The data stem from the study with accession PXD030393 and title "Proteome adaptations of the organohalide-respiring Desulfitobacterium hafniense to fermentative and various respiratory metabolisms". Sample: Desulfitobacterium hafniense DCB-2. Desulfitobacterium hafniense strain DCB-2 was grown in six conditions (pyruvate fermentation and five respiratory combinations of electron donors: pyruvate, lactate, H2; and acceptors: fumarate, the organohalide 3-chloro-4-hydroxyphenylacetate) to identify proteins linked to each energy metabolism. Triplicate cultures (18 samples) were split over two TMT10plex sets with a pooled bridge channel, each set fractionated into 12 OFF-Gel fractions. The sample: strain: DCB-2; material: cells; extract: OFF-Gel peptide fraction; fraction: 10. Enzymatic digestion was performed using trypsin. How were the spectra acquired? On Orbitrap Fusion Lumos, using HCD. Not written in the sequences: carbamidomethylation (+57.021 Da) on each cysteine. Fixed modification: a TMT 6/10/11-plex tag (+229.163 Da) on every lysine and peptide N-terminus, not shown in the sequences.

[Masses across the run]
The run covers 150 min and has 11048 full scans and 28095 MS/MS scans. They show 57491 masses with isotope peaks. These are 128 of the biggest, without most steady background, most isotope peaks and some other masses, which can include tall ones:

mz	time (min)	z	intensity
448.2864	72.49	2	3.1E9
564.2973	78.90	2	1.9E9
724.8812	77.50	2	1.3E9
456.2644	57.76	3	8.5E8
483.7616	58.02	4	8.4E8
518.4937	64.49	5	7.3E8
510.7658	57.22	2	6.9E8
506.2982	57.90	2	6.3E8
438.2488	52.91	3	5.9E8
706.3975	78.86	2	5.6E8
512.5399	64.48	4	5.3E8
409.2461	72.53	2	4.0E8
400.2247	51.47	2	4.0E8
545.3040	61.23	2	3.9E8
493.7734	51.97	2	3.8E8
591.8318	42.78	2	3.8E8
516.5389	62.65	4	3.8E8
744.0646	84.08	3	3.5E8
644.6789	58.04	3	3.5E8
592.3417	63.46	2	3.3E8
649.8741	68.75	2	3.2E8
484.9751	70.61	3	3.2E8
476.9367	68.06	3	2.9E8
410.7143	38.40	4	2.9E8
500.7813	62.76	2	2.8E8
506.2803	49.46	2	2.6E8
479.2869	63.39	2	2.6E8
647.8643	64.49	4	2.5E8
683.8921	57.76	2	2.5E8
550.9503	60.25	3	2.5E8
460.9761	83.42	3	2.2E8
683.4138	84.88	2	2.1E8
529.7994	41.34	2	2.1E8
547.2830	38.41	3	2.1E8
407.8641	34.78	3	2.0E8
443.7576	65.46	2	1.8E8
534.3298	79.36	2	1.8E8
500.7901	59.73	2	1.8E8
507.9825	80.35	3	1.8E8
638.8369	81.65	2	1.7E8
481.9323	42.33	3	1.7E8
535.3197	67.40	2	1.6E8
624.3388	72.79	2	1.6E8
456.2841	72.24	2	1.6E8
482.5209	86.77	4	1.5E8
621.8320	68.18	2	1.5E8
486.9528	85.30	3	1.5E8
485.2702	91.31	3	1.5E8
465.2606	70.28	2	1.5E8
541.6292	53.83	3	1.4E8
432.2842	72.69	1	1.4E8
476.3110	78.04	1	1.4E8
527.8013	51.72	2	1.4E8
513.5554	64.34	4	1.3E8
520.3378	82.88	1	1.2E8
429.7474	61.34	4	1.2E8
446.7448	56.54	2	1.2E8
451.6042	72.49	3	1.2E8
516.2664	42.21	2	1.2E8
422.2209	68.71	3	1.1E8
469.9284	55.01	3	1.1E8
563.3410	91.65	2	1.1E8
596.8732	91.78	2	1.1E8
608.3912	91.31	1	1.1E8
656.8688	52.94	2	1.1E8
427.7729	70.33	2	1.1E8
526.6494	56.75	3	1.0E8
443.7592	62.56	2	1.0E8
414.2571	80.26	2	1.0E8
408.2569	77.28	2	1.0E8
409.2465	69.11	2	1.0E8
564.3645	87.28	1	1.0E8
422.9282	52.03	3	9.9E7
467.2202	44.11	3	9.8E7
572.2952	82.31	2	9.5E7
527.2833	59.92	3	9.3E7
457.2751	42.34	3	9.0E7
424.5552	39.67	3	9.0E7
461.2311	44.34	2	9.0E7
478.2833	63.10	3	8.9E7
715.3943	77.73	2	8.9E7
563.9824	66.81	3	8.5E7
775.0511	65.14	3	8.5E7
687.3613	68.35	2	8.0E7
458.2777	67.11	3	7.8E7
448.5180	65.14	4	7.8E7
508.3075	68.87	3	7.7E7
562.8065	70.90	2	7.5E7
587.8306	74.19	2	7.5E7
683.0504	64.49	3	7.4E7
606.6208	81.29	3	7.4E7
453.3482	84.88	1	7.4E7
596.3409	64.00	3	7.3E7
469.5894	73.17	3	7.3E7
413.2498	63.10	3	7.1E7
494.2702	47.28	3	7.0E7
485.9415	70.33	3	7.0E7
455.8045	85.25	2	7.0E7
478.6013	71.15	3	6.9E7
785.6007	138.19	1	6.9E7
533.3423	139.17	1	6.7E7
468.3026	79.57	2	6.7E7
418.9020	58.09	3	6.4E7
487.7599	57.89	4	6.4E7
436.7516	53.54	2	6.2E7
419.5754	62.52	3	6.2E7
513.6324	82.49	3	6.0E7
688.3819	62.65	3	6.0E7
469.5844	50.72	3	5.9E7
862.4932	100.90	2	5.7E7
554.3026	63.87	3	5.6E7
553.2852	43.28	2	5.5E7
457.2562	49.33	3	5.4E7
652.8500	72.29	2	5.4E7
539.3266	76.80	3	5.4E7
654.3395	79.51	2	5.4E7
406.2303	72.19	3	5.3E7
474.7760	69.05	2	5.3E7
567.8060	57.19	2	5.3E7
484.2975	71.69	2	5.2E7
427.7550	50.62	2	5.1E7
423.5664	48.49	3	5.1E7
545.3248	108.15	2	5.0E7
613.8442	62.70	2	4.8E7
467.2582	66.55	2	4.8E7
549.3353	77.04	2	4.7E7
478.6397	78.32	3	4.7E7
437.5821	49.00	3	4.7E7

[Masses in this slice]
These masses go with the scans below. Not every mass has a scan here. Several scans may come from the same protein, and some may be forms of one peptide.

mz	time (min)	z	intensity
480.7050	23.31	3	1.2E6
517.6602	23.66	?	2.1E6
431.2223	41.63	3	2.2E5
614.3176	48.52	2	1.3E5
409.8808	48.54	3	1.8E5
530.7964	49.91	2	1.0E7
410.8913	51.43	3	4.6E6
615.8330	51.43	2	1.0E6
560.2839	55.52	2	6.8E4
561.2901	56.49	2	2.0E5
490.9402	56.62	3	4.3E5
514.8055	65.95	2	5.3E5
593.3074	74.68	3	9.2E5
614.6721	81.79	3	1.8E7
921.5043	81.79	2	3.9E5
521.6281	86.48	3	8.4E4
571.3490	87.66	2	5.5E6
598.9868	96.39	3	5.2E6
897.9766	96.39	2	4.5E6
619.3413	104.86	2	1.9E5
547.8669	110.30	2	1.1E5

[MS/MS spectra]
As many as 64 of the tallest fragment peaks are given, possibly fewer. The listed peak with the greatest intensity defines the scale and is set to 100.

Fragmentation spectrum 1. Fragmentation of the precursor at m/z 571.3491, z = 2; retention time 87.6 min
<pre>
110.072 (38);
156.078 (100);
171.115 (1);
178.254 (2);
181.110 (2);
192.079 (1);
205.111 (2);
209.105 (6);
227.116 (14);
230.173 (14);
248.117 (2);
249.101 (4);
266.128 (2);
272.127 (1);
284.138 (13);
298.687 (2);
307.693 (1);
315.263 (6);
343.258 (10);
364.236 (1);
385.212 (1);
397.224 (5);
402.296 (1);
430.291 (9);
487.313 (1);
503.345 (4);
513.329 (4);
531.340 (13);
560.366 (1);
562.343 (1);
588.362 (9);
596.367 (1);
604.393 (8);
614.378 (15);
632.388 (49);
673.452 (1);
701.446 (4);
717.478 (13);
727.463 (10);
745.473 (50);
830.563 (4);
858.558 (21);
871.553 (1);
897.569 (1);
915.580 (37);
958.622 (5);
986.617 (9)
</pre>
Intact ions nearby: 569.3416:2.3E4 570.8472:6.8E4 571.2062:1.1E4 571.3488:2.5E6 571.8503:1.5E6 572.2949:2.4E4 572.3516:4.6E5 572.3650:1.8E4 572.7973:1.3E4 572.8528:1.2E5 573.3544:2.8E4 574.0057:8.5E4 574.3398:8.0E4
Call: LSTTLLGAH, probability 0.99
Source protein: Transcriptional regulator, GntR family (Dhaf_2930, B8FYN0)
Fragment annotation:
mz,ion
156.08,y1
227.12,y2
284.14,y3
397.22,y4
343.26,b1
430.29,b2
531.34,b3
632.39,b4
745.47,b5
858.56,b6
915.58,b7
986.62,b8
209.11,y2-H2O
266.13,y3-H2O
513.33,b3-H2O
614.38,b4-H2O
727.46,b5-H2O
897.57,b7-H2O
315.26,a1
402.30,a2
503.35,a3
604.39,a4
717.48,a5
830.56,a6
958.62,a8
562.34,p-H2O 2+
171.12,LG internal
110.07,imm(H)
230.17,cleaved tag

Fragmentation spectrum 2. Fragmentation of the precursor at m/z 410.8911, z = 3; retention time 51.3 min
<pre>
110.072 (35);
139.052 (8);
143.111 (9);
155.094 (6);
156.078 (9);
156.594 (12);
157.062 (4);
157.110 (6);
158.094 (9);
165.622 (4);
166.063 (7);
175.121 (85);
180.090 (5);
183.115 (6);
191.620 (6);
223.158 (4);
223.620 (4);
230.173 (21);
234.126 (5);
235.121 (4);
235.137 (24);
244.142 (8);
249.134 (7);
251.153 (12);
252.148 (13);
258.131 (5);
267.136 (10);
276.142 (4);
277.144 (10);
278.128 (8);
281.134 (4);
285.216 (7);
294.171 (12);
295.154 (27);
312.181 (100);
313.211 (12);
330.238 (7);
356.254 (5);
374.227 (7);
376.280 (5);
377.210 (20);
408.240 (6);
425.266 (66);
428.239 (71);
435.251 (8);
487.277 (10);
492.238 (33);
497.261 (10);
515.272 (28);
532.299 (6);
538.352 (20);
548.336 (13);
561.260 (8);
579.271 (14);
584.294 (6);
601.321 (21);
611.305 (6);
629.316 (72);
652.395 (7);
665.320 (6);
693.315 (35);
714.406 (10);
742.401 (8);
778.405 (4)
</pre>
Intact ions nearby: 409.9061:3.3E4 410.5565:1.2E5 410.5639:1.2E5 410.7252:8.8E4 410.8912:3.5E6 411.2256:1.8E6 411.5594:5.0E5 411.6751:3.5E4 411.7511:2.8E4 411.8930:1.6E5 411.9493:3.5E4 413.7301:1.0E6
Call: M[+15.9949]DSNLIHR, probability 0.99
Source protein: Transcriptional regulator, TetR family (Dhaf_4542, B8FWP5)
Fragment annotation:
mz,ion
175.12,y1
312.18,y2
156.59,y2 2+
425.27,y3
538.35,y4
652.40,y5
377.21,b1
492.24,b2
579.27,b3
693.32,b4
157.11,y1-H2O
158.09,y1-NH3
294.17,y2-H2O
295.15,y2-NH3
408.24,y3-NH3
428.24,b2-CH4SO
515.27,b3-CH4SO
561.26,b3-H2O
629.32,b4-CH4SO
742.40,b5-CH4SO
665.32,a4
223.16,IH-CO internal
251.15,IH internal
110.07,imm(H)
230.17,cleaved tag

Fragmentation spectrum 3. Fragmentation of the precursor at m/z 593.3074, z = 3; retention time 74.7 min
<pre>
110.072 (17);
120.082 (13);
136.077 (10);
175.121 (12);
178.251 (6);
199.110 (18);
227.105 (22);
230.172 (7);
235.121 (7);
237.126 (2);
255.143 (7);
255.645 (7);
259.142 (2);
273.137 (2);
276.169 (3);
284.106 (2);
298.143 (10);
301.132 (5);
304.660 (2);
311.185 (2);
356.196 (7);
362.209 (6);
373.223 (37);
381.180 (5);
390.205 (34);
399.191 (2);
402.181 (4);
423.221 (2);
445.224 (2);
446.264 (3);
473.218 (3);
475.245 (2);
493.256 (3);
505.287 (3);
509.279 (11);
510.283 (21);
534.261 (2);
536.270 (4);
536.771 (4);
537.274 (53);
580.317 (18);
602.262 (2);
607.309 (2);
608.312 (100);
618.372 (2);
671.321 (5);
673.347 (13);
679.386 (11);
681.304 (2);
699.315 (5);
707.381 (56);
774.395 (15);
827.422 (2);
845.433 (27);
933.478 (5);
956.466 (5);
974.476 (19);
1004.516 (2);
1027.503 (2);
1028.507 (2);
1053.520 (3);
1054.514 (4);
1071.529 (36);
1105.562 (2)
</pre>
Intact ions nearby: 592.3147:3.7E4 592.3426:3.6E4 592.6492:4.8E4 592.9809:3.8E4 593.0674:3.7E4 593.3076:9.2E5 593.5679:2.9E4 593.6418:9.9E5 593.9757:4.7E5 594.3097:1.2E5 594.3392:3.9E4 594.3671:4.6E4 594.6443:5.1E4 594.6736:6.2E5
Call: CFAVPEATYHPTR, probability 0.99
Source protein: Molydopterin dinucleotide-binding region (Dhaf_1904, B8FQQ5)
Fragment annotation:
mz,ion
175.12,y1
276.17,y2
373.22,y3
510.28,y4
255.65,y4 2+
673.35,y5
774.40,y6
845.43,y7
423.22,y7 2+
974.48,y8
1071.53,y9
536.27,y9 2+
390.21,b1
537.27,b2
608.31,b3
707.38,b4
933.48,b6
1004.52,b7
1105.56,b8
259.14,y2-NH3
356.20,y3-NH3
493.26,y4-NH3
827.42,y7-H2O
956.47,y8-H2O
1053.52,y9-H2O
1054.51,y9-NH3
362.21,a1
509.28,a2
580.32,a3
679.39,a4
199.11,PT internal
227.11,PE internal
235.12,HP internal
273.14,YH-CO internal
298.14,PEA internal
301.13,YH internal
399.19,PEAT internal
402.18,TYH internal
473.22,ATYH internal
699.32,PEATYH internal
110.07,imm(H)
120.08,imm(F)
136.08,imm(Y)
230.17,cleaved tag
536.77,y9 2+ isotope

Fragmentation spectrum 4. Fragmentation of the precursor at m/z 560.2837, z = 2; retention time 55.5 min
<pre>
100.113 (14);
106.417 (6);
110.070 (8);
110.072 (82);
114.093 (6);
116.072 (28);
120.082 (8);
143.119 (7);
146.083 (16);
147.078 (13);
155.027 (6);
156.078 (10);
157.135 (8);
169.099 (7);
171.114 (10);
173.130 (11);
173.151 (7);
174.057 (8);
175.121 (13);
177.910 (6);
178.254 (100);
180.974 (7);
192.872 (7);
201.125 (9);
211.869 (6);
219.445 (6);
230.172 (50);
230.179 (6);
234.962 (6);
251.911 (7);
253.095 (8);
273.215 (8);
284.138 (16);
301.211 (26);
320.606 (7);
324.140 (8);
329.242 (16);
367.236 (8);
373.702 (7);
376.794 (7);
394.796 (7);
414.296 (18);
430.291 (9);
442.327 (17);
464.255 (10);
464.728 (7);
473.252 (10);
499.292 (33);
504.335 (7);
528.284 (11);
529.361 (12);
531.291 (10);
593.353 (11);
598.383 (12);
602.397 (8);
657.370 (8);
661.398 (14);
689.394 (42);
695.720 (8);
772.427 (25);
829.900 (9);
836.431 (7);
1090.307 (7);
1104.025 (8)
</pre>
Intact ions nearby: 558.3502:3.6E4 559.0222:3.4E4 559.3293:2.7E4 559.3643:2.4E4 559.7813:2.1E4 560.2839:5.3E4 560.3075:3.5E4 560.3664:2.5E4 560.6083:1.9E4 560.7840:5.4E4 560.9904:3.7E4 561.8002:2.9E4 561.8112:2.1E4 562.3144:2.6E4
Call: VLSCM[+15.9949]HQ, probability 0.99
Source protein: ATP-dependent RNA helicase CshA (Dhaf_3118, B8G080)
Fragment annotation:
mz,ion
147.08,y1
284.14,y2
329.24,b1
442.33,b2
529.36,b3
689.39,b4
836.43,b5
772.43,b5-CH4SO
661.40,a4
528.28,p-CH4SO 2+
110.07,imm(H)
230.17,cleaved tag

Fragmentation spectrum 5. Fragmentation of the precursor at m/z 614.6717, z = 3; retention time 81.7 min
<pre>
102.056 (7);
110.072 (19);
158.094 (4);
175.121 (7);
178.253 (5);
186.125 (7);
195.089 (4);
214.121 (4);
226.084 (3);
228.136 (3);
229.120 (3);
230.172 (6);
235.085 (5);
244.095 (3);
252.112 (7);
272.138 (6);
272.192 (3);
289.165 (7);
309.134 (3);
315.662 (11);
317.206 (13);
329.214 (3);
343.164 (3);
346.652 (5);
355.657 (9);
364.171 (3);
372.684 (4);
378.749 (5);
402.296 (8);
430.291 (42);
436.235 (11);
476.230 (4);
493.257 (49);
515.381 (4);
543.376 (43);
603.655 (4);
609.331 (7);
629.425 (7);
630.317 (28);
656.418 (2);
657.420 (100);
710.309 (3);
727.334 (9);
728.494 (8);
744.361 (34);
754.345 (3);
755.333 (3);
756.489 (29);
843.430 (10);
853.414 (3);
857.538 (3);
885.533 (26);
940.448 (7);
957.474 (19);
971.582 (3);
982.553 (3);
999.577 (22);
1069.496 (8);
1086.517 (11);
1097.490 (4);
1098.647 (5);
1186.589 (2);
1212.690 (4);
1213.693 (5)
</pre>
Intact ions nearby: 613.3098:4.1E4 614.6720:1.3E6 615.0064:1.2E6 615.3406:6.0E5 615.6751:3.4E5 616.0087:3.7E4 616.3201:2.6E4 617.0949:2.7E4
Call: SILNVENVNHGFGGR, probability 0.99
Source protein: ABC transporter related (Dhaf_3134, B8G096)
Fragment annotation:
mz,ion
175.12,y1
289.17,y3
436.24,y4
493.26,y5
630.32,y6
315.66,y6 2+
744.36,y7
372.68,y7 2+
843.43,y8
957.47,y9
1086.52,y10
317.21,b1
430.29,b2
543.38,b3
657.42,b4
756.49,b5
885.53,b6
999.58,b7
1098.65,b8
1212.69,b9
158.09,y1-NH3
272.14,y3-NH3
476.23,y5-NH3
727.33,y7-NH3
364.17,y7-NH3 2+
940.45,y9-NH3
1069.50,y10-NH3
982.55,b7-NH3
402.30,a2
515.38,a3
629.43,a4
728.49,a5
857.54,a6
971.58,a7
186.13,NV-CO internal
195.09,HG internal
214.12,NV internal
226.08,EN-H2O internal
228.14,LN internal
229.12,VE internal
244.10,EN internal
252.11,NH internal
309.13,NHG internal
343.16,NVE internal
102.06,imm(E)
110.07,imm(H)
230.17,cleaved tag
1213.69,b9 isotope

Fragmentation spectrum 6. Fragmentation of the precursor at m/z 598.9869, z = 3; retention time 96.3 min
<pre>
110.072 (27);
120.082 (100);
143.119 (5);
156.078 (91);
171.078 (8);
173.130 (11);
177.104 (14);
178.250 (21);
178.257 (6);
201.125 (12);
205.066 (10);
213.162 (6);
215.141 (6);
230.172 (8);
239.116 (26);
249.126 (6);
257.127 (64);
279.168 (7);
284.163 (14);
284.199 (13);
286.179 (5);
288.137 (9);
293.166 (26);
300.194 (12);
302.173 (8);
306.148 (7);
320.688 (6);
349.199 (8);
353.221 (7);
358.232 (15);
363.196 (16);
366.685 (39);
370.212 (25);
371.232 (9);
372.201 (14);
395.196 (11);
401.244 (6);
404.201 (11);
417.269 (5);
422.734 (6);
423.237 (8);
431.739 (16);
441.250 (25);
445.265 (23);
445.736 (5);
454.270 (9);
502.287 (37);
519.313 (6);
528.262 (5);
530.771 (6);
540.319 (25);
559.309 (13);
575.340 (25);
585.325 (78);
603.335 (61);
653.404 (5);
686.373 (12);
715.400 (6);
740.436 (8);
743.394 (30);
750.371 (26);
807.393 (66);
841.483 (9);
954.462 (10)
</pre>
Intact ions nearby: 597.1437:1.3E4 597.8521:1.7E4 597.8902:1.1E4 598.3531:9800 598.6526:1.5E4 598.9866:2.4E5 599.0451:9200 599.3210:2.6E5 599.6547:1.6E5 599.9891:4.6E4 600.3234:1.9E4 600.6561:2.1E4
Call: GASGTM[+15.9949]GFTSIVALTH, probability 0.99
Source protein: Chemotaxis protein CheA (Dhaf_4155, B8FTS1)
Fragment annotation:
mz,ion
156.08,y1
257.13,y2
370.21,y3
441.25,y4
540.32,y5
653.40,y6
740.44,y7
841.48,y8
358.23,b2
445.27,b3
502.29,b4
603.34,b5
750.37,b6
807.39,b7
954.46,b8
239.12,y2-H2O
423.24,y4-H2O
585.33,b5-H2O
686.37,b6-CH4SO
743.39,b7-CH4SO
417.27,a3
575.34,a5
173.13,SI-CO internal
201.13,SI internal
205.07,M[+15.9949]G internal
213.16,IV internal
215.14,LT internal
249.13,FT internal
284.16,TSI-H2O internal
284.20,IVA internal
286.18,ALT internal
288.14,GFT-H2O internal
300.19,SIV internal
302.17,TSI internal
306.15,GFT internal
371.23,SIVA internal
401.24,TSIV internal
110.07,imm(H)
120.08,imm(F)
230.17,cleaved tag

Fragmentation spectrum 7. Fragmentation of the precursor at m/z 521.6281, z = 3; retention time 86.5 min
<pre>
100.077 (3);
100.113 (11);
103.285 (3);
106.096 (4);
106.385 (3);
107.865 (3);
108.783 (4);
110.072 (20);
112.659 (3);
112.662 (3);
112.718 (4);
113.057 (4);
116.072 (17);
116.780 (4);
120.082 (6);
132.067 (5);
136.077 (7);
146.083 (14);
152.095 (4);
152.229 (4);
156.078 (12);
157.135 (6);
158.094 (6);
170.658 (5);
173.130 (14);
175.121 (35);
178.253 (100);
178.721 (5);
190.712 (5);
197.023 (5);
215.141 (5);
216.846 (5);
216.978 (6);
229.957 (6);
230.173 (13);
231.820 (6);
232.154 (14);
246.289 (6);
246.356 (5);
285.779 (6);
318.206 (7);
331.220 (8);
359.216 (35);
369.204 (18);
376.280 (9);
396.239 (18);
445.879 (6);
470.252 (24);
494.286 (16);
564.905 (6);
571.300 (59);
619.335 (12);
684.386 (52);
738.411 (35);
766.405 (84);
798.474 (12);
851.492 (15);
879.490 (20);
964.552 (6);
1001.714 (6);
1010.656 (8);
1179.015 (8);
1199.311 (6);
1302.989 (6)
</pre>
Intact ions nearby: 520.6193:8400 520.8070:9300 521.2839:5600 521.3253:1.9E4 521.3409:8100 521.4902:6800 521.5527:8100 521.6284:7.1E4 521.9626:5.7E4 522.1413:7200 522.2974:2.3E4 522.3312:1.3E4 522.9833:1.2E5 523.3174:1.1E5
Call: EYPFILTTGHR, probability 0.99
Source protein: a variant or close relative of Molydopterin dinucleotide-binding region (Dhaf_1904, B8FQQ5)
Fragment annotation:
mz,ion
175.12,y1
369.20,y3
470.25,y4
571.30,y5
684.39,y6
359.22,b1
619.34,b3
766.41,b4
879.49,b5
158.09,y1-NH3
331.22,a1
494.29,a2
738.41,a4
851.49,a5
215.14,LT internal
110.07,imm(H)
120.08,imm(F)
136.08,imm(Y)
230.17,cleaved tag

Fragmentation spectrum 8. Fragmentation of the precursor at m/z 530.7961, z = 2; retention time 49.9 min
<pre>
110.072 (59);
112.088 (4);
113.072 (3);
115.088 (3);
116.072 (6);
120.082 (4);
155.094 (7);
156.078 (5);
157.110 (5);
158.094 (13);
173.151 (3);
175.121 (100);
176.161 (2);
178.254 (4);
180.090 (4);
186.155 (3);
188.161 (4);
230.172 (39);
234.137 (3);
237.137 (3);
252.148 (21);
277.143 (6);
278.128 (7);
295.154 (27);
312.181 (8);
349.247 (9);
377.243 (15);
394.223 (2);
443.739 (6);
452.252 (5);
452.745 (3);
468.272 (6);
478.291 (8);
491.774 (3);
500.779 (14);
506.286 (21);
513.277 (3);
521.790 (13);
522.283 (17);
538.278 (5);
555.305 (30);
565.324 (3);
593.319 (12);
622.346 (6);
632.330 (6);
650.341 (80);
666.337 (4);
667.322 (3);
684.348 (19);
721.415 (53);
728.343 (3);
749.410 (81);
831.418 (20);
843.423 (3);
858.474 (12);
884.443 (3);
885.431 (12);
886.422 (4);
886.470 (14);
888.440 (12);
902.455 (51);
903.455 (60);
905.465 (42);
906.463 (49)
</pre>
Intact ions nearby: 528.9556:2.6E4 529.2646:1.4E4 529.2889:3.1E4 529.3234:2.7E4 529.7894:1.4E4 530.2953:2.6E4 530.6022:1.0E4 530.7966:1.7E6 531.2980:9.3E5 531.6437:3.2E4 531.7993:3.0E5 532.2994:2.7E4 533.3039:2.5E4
Call: FESGVHR, probability 0.99
Source protein: Peptide chain release factor 1 (prfA, B8FZ76)
Fragment annotation:
mz,ion
175.12,y1
312.18,y2
468.27,y4
555.31,y5
684.35,y6
377.24,b1
506.29,b2
593.32,b3
650.34,b4
749.41,b5
886.47,b6
443.74,b6 2+
157.11,y1-H2O
158.09,y1-NH3
295.15,y2-NH3
394.22,y3-NH3
538.28,y5-NH3
666.34,y6-H2O
667.32,y6-NH3
632.33,b4-H2O
349.25,a1
478.29,a2
565.32,a3
622.35,a4
721.42,a5
858.47,a6
521.79,p-H2O 2+
522.28,p-NH3 2+
237.14,VH internal
110.07,imm(H)
112.09,imm(R-NH3)
120.08,imm(F)
230.17,cleaved tag

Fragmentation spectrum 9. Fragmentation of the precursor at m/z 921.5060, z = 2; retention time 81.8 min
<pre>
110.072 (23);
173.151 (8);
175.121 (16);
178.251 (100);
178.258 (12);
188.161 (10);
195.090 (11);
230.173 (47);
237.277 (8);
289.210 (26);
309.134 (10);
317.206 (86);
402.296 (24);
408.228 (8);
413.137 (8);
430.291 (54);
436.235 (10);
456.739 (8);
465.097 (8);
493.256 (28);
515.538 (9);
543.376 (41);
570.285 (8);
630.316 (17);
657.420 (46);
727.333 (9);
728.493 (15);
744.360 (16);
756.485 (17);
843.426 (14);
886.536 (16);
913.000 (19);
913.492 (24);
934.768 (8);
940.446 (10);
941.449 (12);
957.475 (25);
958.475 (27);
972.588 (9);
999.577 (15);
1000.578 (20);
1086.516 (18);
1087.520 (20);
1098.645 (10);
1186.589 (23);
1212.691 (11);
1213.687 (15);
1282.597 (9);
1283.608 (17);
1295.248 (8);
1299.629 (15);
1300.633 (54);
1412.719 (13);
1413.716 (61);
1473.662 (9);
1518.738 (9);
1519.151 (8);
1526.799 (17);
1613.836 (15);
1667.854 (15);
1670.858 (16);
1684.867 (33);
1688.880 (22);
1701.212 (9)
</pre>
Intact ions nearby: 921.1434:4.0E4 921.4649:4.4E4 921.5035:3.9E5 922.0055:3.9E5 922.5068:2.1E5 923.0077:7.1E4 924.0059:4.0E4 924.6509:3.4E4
Same neutral mass as scan 5, at another charge and at about the same time. The peaks in common include scan 5's y1, y4, y5, y6, y7, y8, y9 and y10.
Call: SILNVENVNHGFGGR, probability 0.99
Source protein: ABC transporter related (Dhaf_3134, B8G096)
Fragment annotation:
mz,ion
175.12,y1
436.24,y4
493.26,y5
630.32,y6
744.36,y7
843.43,y8
957.48,y9
1086.52,y10
1299.63,y12
1412.72,y13
317.21,b1
430.29,b2
543.38,b3
657.42,b4
756.49,b5
999.58,b7
1098.65,b8
1212.69,b9
727.33,y7-NH3
940.45,y9-NH3
1282.60,y12-NH3
289.21,a1
402.30,a2
728.49,a5
195.09,HG internal
309.13,NHG internal
110.07,imm(H)
230.17,cleaved tag
941.45,y9-NH3 isotope
958.48,y9 isotope
1087.52,y10 isotope
1213.69,b9 isotope

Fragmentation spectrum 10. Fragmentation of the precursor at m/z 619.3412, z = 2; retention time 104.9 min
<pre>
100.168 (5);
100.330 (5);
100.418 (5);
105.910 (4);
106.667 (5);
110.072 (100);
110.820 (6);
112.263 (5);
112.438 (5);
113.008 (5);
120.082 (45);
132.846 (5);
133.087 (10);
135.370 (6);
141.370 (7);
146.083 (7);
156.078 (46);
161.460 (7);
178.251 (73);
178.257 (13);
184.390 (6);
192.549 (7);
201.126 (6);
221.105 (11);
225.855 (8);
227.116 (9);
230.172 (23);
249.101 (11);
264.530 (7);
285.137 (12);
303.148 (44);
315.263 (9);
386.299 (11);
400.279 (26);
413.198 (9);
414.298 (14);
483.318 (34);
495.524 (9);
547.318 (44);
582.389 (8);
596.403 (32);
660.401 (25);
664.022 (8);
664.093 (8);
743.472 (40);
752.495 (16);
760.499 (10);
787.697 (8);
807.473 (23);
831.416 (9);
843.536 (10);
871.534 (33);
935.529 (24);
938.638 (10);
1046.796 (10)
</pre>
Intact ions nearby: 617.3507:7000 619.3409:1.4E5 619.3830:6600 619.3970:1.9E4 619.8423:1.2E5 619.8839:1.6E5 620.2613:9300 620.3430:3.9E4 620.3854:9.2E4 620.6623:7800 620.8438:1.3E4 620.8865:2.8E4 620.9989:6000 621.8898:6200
Call: IGM[+15.9949]IFQHF, probability 0.98
Source protein: Methionine import ATP-binding protein MetN (metN, Q24QI5)
Fragment annotation:
mz,ion
303.15,y2
400.28,b2
547.32,b3
660.40,b4
807.47,b5
935.53,b6
285.14,y2-H2O
413.20,y3-H2O
483.32,b3-CH4SO
596.40,b4-CH4SO
743.47,b5-CH4SO
871.53,b6-CH4SO
315.26,a1
110.07,imm(H)
120.08,imm(F)
230.17,cleaved tag

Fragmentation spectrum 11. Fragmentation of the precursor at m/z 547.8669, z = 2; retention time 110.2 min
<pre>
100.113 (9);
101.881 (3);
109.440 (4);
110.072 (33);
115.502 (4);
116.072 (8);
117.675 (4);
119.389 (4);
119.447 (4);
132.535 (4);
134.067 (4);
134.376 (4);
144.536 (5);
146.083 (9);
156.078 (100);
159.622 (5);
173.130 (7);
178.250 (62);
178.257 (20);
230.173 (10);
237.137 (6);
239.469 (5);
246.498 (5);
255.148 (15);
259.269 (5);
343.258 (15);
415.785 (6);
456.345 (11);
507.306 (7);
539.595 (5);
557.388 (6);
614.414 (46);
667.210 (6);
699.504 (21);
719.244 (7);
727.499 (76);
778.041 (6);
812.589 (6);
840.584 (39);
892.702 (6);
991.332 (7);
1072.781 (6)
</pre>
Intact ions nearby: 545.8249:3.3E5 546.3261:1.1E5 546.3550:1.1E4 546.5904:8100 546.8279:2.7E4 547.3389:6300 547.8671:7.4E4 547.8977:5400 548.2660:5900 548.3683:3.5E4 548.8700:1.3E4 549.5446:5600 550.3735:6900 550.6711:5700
Call: LLTGLLVH, probability 0.99
Source protein: Serine-type D-Ala-D-Ala carboxypeptidase (Dhaf_2716, B8FWD0)
Fragment annotation:
mz,ion
156.08,y1
255.15,y2
343.26,b1
456.35,b2
557.39,b3
614.41,b4
727.50,b5
840.58,b6
237.14,y2-H2O
699.50,a5
812.59,a6
110.07,imm(H)
230.17,cleaved tag

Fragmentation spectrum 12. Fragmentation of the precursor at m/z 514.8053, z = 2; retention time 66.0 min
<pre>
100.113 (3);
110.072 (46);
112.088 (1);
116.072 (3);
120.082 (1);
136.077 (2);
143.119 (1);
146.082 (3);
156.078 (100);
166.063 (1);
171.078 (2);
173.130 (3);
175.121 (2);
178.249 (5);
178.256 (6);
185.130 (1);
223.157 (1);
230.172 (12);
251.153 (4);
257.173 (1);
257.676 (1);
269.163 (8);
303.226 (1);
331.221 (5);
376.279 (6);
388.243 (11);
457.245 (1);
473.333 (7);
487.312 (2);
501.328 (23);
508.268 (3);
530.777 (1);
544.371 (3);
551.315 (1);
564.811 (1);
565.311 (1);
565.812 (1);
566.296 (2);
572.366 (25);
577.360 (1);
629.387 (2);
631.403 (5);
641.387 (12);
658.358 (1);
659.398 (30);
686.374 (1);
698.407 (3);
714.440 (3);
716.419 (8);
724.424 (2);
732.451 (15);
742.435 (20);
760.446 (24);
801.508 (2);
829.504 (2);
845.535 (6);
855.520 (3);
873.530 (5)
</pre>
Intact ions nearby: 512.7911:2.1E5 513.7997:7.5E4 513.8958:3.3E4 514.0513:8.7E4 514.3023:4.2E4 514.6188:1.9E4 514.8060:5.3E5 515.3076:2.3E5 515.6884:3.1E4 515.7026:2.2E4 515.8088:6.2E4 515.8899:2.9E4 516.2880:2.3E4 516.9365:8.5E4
Call: TGLASTLH, probability 0.99
Source protein: Serine-type D-Ala-D-Ala carboxypeptidase (Dhaf_2716, B8FWD0)
Fragment annotation:
mz,ion
156.08,y1
269.16,y2
457.25,y4
331.22,b1
388.24,b2
501.33,b3
572.37,b4
659.40,b5
760.45,b6
873.53,b7
251.15,y2-H2O
641.39,b5-H2O
742.44,b6-H2O
855.52,b7-H2O
303.23,a1
473.33,a3
544.37,a4
631.40,a5
732.45,a6
845.54,a7
185.13,LA internal
110.07,imm(H)
230.17,cleaved tag

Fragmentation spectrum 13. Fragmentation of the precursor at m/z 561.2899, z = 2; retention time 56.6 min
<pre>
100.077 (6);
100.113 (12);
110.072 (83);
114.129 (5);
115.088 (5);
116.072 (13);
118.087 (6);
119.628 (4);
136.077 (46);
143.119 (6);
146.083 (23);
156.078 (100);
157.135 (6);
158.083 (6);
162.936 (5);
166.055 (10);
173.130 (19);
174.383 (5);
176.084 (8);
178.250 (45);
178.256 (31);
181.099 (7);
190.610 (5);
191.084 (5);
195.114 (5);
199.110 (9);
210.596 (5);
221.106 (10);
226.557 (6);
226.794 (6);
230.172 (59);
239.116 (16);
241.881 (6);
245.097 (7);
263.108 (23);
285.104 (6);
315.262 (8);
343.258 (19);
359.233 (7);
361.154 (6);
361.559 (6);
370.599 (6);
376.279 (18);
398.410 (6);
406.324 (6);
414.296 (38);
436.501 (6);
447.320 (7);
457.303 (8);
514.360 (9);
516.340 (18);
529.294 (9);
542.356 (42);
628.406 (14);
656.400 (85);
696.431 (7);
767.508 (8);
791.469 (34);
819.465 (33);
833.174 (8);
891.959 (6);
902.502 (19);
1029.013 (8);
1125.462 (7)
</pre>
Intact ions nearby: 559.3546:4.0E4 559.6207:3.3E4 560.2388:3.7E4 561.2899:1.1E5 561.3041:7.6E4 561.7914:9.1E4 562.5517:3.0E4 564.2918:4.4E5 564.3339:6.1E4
Call: LAQNYM[+15.9949]H, probability 0.99
Source protein: ATP-dependent RNA helicase CshA (Dhaf_3118, B8G080)
Fragment annotation:
mz,ion
156.08,y1
343.26,b1
414.30,b2
542.36,b3
656.40,b4
819.47,b5
239.12,y2-CH4SO
285.10,y2-H2O
902.50,b6-CH4SO
315.26,a1
514.36,a3
628.41,a4
791.47,a5
529.29,p-CH4SO 2+
110.07,imm(H)
136.08,imm(Y)
230.17,cleaved tag

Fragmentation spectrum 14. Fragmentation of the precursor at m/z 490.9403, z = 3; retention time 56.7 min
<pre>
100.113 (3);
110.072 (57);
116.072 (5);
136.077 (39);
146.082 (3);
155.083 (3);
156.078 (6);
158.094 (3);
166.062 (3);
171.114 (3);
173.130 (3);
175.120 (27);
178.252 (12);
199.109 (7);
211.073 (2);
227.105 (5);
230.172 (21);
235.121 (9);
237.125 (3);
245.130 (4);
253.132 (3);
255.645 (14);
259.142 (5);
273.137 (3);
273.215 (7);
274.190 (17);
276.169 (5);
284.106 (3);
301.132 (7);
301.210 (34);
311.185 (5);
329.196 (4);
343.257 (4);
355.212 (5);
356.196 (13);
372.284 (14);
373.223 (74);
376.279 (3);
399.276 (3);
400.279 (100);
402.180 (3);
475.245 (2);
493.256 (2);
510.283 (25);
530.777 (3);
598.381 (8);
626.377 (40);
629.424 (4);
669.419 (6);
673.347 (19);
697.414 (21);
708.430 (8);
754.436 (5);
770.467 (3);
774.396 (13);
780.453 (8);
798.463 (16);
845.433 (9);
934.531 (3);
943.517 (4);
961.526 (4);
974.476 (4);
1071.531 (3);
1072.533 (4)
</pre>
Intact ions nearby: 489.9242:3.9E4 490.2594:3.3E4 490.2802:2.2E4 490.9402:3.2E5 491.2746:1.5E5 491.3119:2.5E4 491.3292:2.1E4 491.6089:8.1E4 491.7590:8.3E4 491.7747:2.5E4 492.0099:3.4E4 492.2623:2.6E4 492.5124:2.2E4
Relative to scan 3, the neutral mass is about 307.10 Da lighter. Shared peaks include scan 3's y3, y4, y4 2+, y5, y6, y7, y8 and y9. Moved by the same mass: that scan's b3 to 301.21 (b1 here), b4 to 400.28 (b2 here), b6 to 626.38 (b4 here), b7 to 697.41 (b5 here), b8 to 798.46 (b6 here).
Call: AVPEATYHPTR, probability 0.99
Source protein: Molydopterin dinucleotide-binding region (Dhaf_1904, B8FQQ5)
Fragment annotation:
mz,ion
175.12,y1
276.17,y2
373.22,y3
510.28,y4
255.65,y4 2+
673.35,y5
774.40,y6
845.43,y7
974.48,y8
1071.53,y9
301.21,b1
400.28,b2
626.38,b4
697.41,b5
798.46,b6
961.53,b7
158.09,y1-NH3
259.14,y2-NH3
355.21,y3-H2O
356.20,y3-NH3
493.26,y4-NH3
780.45,b6-H2O
943.52,b7-H2O
273.22,a1
372.28,a2
598.38,a4
669.42,a5
770.47,a6
171.11,PT-CO internal
199.11,PT internal
227.11,PE internal
235.12,HP internal
273.14,YH-CO internal
301.13,YH internal
402.18,TYH internal
110.07,imm(H)
136.08,imm(Y)
230.17,cleaved tag
1072.53,y9 isotope

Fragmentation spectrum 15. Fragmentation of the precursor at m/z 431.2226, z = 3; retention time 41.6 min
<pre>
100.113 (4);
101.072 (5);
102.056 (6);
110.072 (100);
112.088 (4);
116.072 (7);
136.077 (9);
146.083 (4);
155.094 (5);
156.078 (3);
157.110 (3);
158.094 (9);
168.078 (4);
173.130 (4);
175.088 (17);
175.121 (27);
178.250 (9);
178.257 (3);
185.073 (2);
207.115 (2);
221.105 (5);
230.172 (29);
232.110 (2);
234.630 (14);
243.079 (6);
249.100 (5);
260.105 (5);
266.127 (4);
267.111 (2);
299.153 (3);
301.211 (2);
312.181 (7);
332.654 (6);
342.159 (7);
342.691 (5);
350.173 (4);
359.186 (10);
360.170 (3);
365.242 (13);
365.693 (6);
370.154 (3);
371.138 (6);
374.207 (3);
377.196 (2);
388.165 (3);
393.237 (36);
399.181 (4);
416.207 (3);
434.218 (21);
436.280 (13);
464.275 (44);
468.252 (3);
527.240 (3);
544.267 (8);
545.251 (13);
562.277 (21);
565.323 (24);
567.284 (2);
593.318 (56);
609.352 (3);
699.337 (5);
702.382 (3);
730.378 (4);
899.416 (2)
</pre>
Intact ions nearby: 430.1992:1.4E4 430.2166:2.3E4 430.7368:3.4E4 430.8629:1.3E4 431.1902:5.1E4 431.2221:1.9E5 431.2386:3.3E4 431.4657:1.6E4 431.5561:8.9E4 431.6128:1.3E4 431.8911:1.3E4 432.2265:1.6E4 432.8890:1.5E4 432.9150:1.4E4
Call: YAEHQGW[+15.9949]R, probability 0.90
Source protein: Peptide chain release factor 1 (prfA, B8FZ76)
Fragment annotation:
mz,ion
175.12,y1
377.20,y2
434.22,y3
562.28,y4
699.34,y5
350.17,y5 2+
899.42,y7
393.24,b1
464.28,b2
593.32,b3
730.38,b4
365.69,b4 2+
157.11,y1-H2O
158.09,y1-NH3
359.19,y2-H2O
360.17,y2-NH3
416.21,y3-H2O
544.27,y4-H2O
545.25,y4-NH3
365.24,a1
436.28,a2
565.32,a3
702.38,a4
232.11,GW[+15.9949]-CO internal
249.10,EH-H2O internal
260.11,GW[+15.9949] internal
266.13,HQ internal
267.11,EH internal
388.17,QGW[+15.9949] internal
101.07,imm(Q)
102.06,imm(E)
110.07,imm(H)
112.09,imm(R-NH3)
136.08,imm(Y)
230.17,cleaved tag

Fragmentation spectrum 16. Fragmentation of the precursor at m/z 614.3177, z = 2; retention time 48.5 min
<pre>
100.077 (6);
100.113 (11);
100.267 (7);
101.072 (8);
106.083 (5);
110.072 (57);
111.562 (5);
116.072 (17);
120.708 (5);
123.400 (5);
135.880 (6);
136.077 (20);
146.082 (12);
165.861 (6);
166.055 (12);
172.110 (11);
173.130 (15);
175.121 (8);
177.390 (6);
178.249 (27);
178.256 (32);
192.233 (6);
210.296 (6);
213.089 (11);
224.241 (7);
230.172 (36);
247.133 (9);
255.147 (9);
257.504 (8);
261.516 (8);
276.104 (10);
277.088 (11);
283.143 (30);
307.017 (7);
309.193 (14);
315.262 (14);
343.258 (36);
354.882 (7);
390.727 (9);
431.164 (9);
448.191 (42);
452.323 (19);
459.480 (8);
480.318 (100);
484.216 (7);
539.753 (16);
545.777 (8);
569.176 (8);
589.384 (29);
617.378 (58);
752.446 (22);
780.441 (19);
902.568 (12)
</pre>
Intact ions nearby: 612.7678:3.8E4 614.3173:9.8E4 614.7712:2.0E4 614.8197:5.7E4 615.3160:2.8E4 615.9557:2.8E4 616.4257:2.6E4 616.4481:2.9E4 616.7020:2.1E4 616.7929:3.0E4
Call: LHHYPGQM[+15.9949], probability 0.98
Source protein: ABC transporter related (Dhaf_0492, B8FU10)
Fragment annotation:
mz,ion
166.06,y1
448.19,y4
343.26,b1
480.32,b2
617.38,b3
780.44,b4
390.73,b4 2+
276.10,y2-H2O
277.09,y2-NH3
431.16,y4-NH3
315.26,a1
452.32,a2
589.38,a3
752.45,a4
283.14,PGQ internal
101.07,imm(Q)
110.07,imm(H)
136.08,imm(Y)
230.17,cleaved tag

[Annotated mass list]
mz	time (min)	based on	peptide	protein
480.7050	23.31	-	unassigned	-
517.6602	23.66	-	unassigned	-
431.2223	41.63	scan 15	YAEHQGW[+15.9949]R	prfA
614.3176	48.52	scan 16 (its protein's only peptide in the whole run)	LHHYPGQM[+15.9949]	ABC transporter related (B8FU10) (rests on one peptide)
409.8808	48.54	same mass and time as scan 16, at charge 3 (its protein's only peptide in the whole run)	LHHYPGQM[+15.9949]	ABC transporter related (B8FU10) (rests on one peptide)
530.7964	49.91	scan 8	FESGVHR	prfA
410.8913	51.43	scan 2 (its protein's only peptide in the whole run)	M[+15.9949]DSNLIHR	Transcriptional regulator, TetR family (B8FWP5) (rests on one peptide)
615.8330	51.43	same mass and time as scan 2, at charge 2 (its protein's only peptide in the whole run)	M[+15.9949]DSNLIHR	Transcriptional regulator, TetR family (B8FWP5) (rests on one peptide)
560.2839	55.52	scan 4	VLSCM[+15.9949]HQ	ATP-dependent RNA helicase CshA (B8G080)
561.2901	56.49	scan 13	LAQNYM[+15.9949]H	ATP-dependent RNA helicase CshA (B8G080)
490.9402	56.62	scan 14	AVPEATYHPTR	Molydopterin dinucleotide-binding region (B8FQQ5)
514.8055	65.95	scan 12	TGLASTLH	Serine-type D-Ala-D-Ala carboxypeptidase (B8FWD0)
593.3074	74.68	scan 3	CFAVPEATYHPTR	Molydopterin dinucleotide-binding region (B8FQQ5)
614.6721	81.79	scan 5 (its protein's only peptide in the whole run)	SILNVENVNHGFGGR	ABC transporter related (B8G096) (rests on one peptide)
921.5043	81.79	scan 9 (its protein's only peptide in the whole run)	SILNVENVNHGFGGR	ABC transporter related (B8G096) (rests on one peptide)
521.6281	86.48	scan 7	EYPFILTTGHR	a variant or close relative of Molydopterin dinucleotide-binding region (B8FQQ5)
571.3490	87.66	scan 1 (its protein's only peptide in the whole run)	LSTTLLGAH	Transcriptional regulator, GntR family (B8FYN0) (rests on one peptide)
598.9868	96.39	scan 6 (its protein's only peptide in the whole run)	GASGTM[+15.9949]GFTSIVALTH	Chemotaxis protein CheA (B8FTS1) (rests on one peptide)
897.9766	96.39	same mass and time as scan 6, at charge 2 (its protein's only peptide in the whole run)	GASGTM[+15.9949]GFTSIVALTH	Chemotaxis protein CheA (B8FTS1) (rests on one peptide)
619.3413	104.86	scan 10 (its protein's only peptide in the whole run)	IGM[+15.9949]IFQHF	metN (rests on one peptide)
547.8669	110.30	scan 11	LLTGLLVH	Serine-type D-Ala-D-Ala carboxypeptidase (B8FWD0)

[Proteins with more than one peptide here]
- Scans 3, 7 and 14: 3 peptides of Molydopterin dinucleotide-binding region (Dhaf_1904, B8FQQ5) or of its close relatives.
- Scans 4 and 13: 2 peptides of ATP-dependent RNA helicase CshA (Dhaf_3118, B8G080). These scans cover residues 198-204 and 508-514 of its 530 residues.
- Scans 8 and 15: 2 peptides of Peptide chain release factor 1 (prfA, B8FZ76). These scans cover residues 137-144 and 176-182 of its 355 residues.
- Scans 11 and 12: 2 peptides of Serine-type D-Ala-D-Ala carboxypeptidase (Dhaf_2716, B8FWD0). These scans cover residues 34-41 and 120-127 of its 352 residues.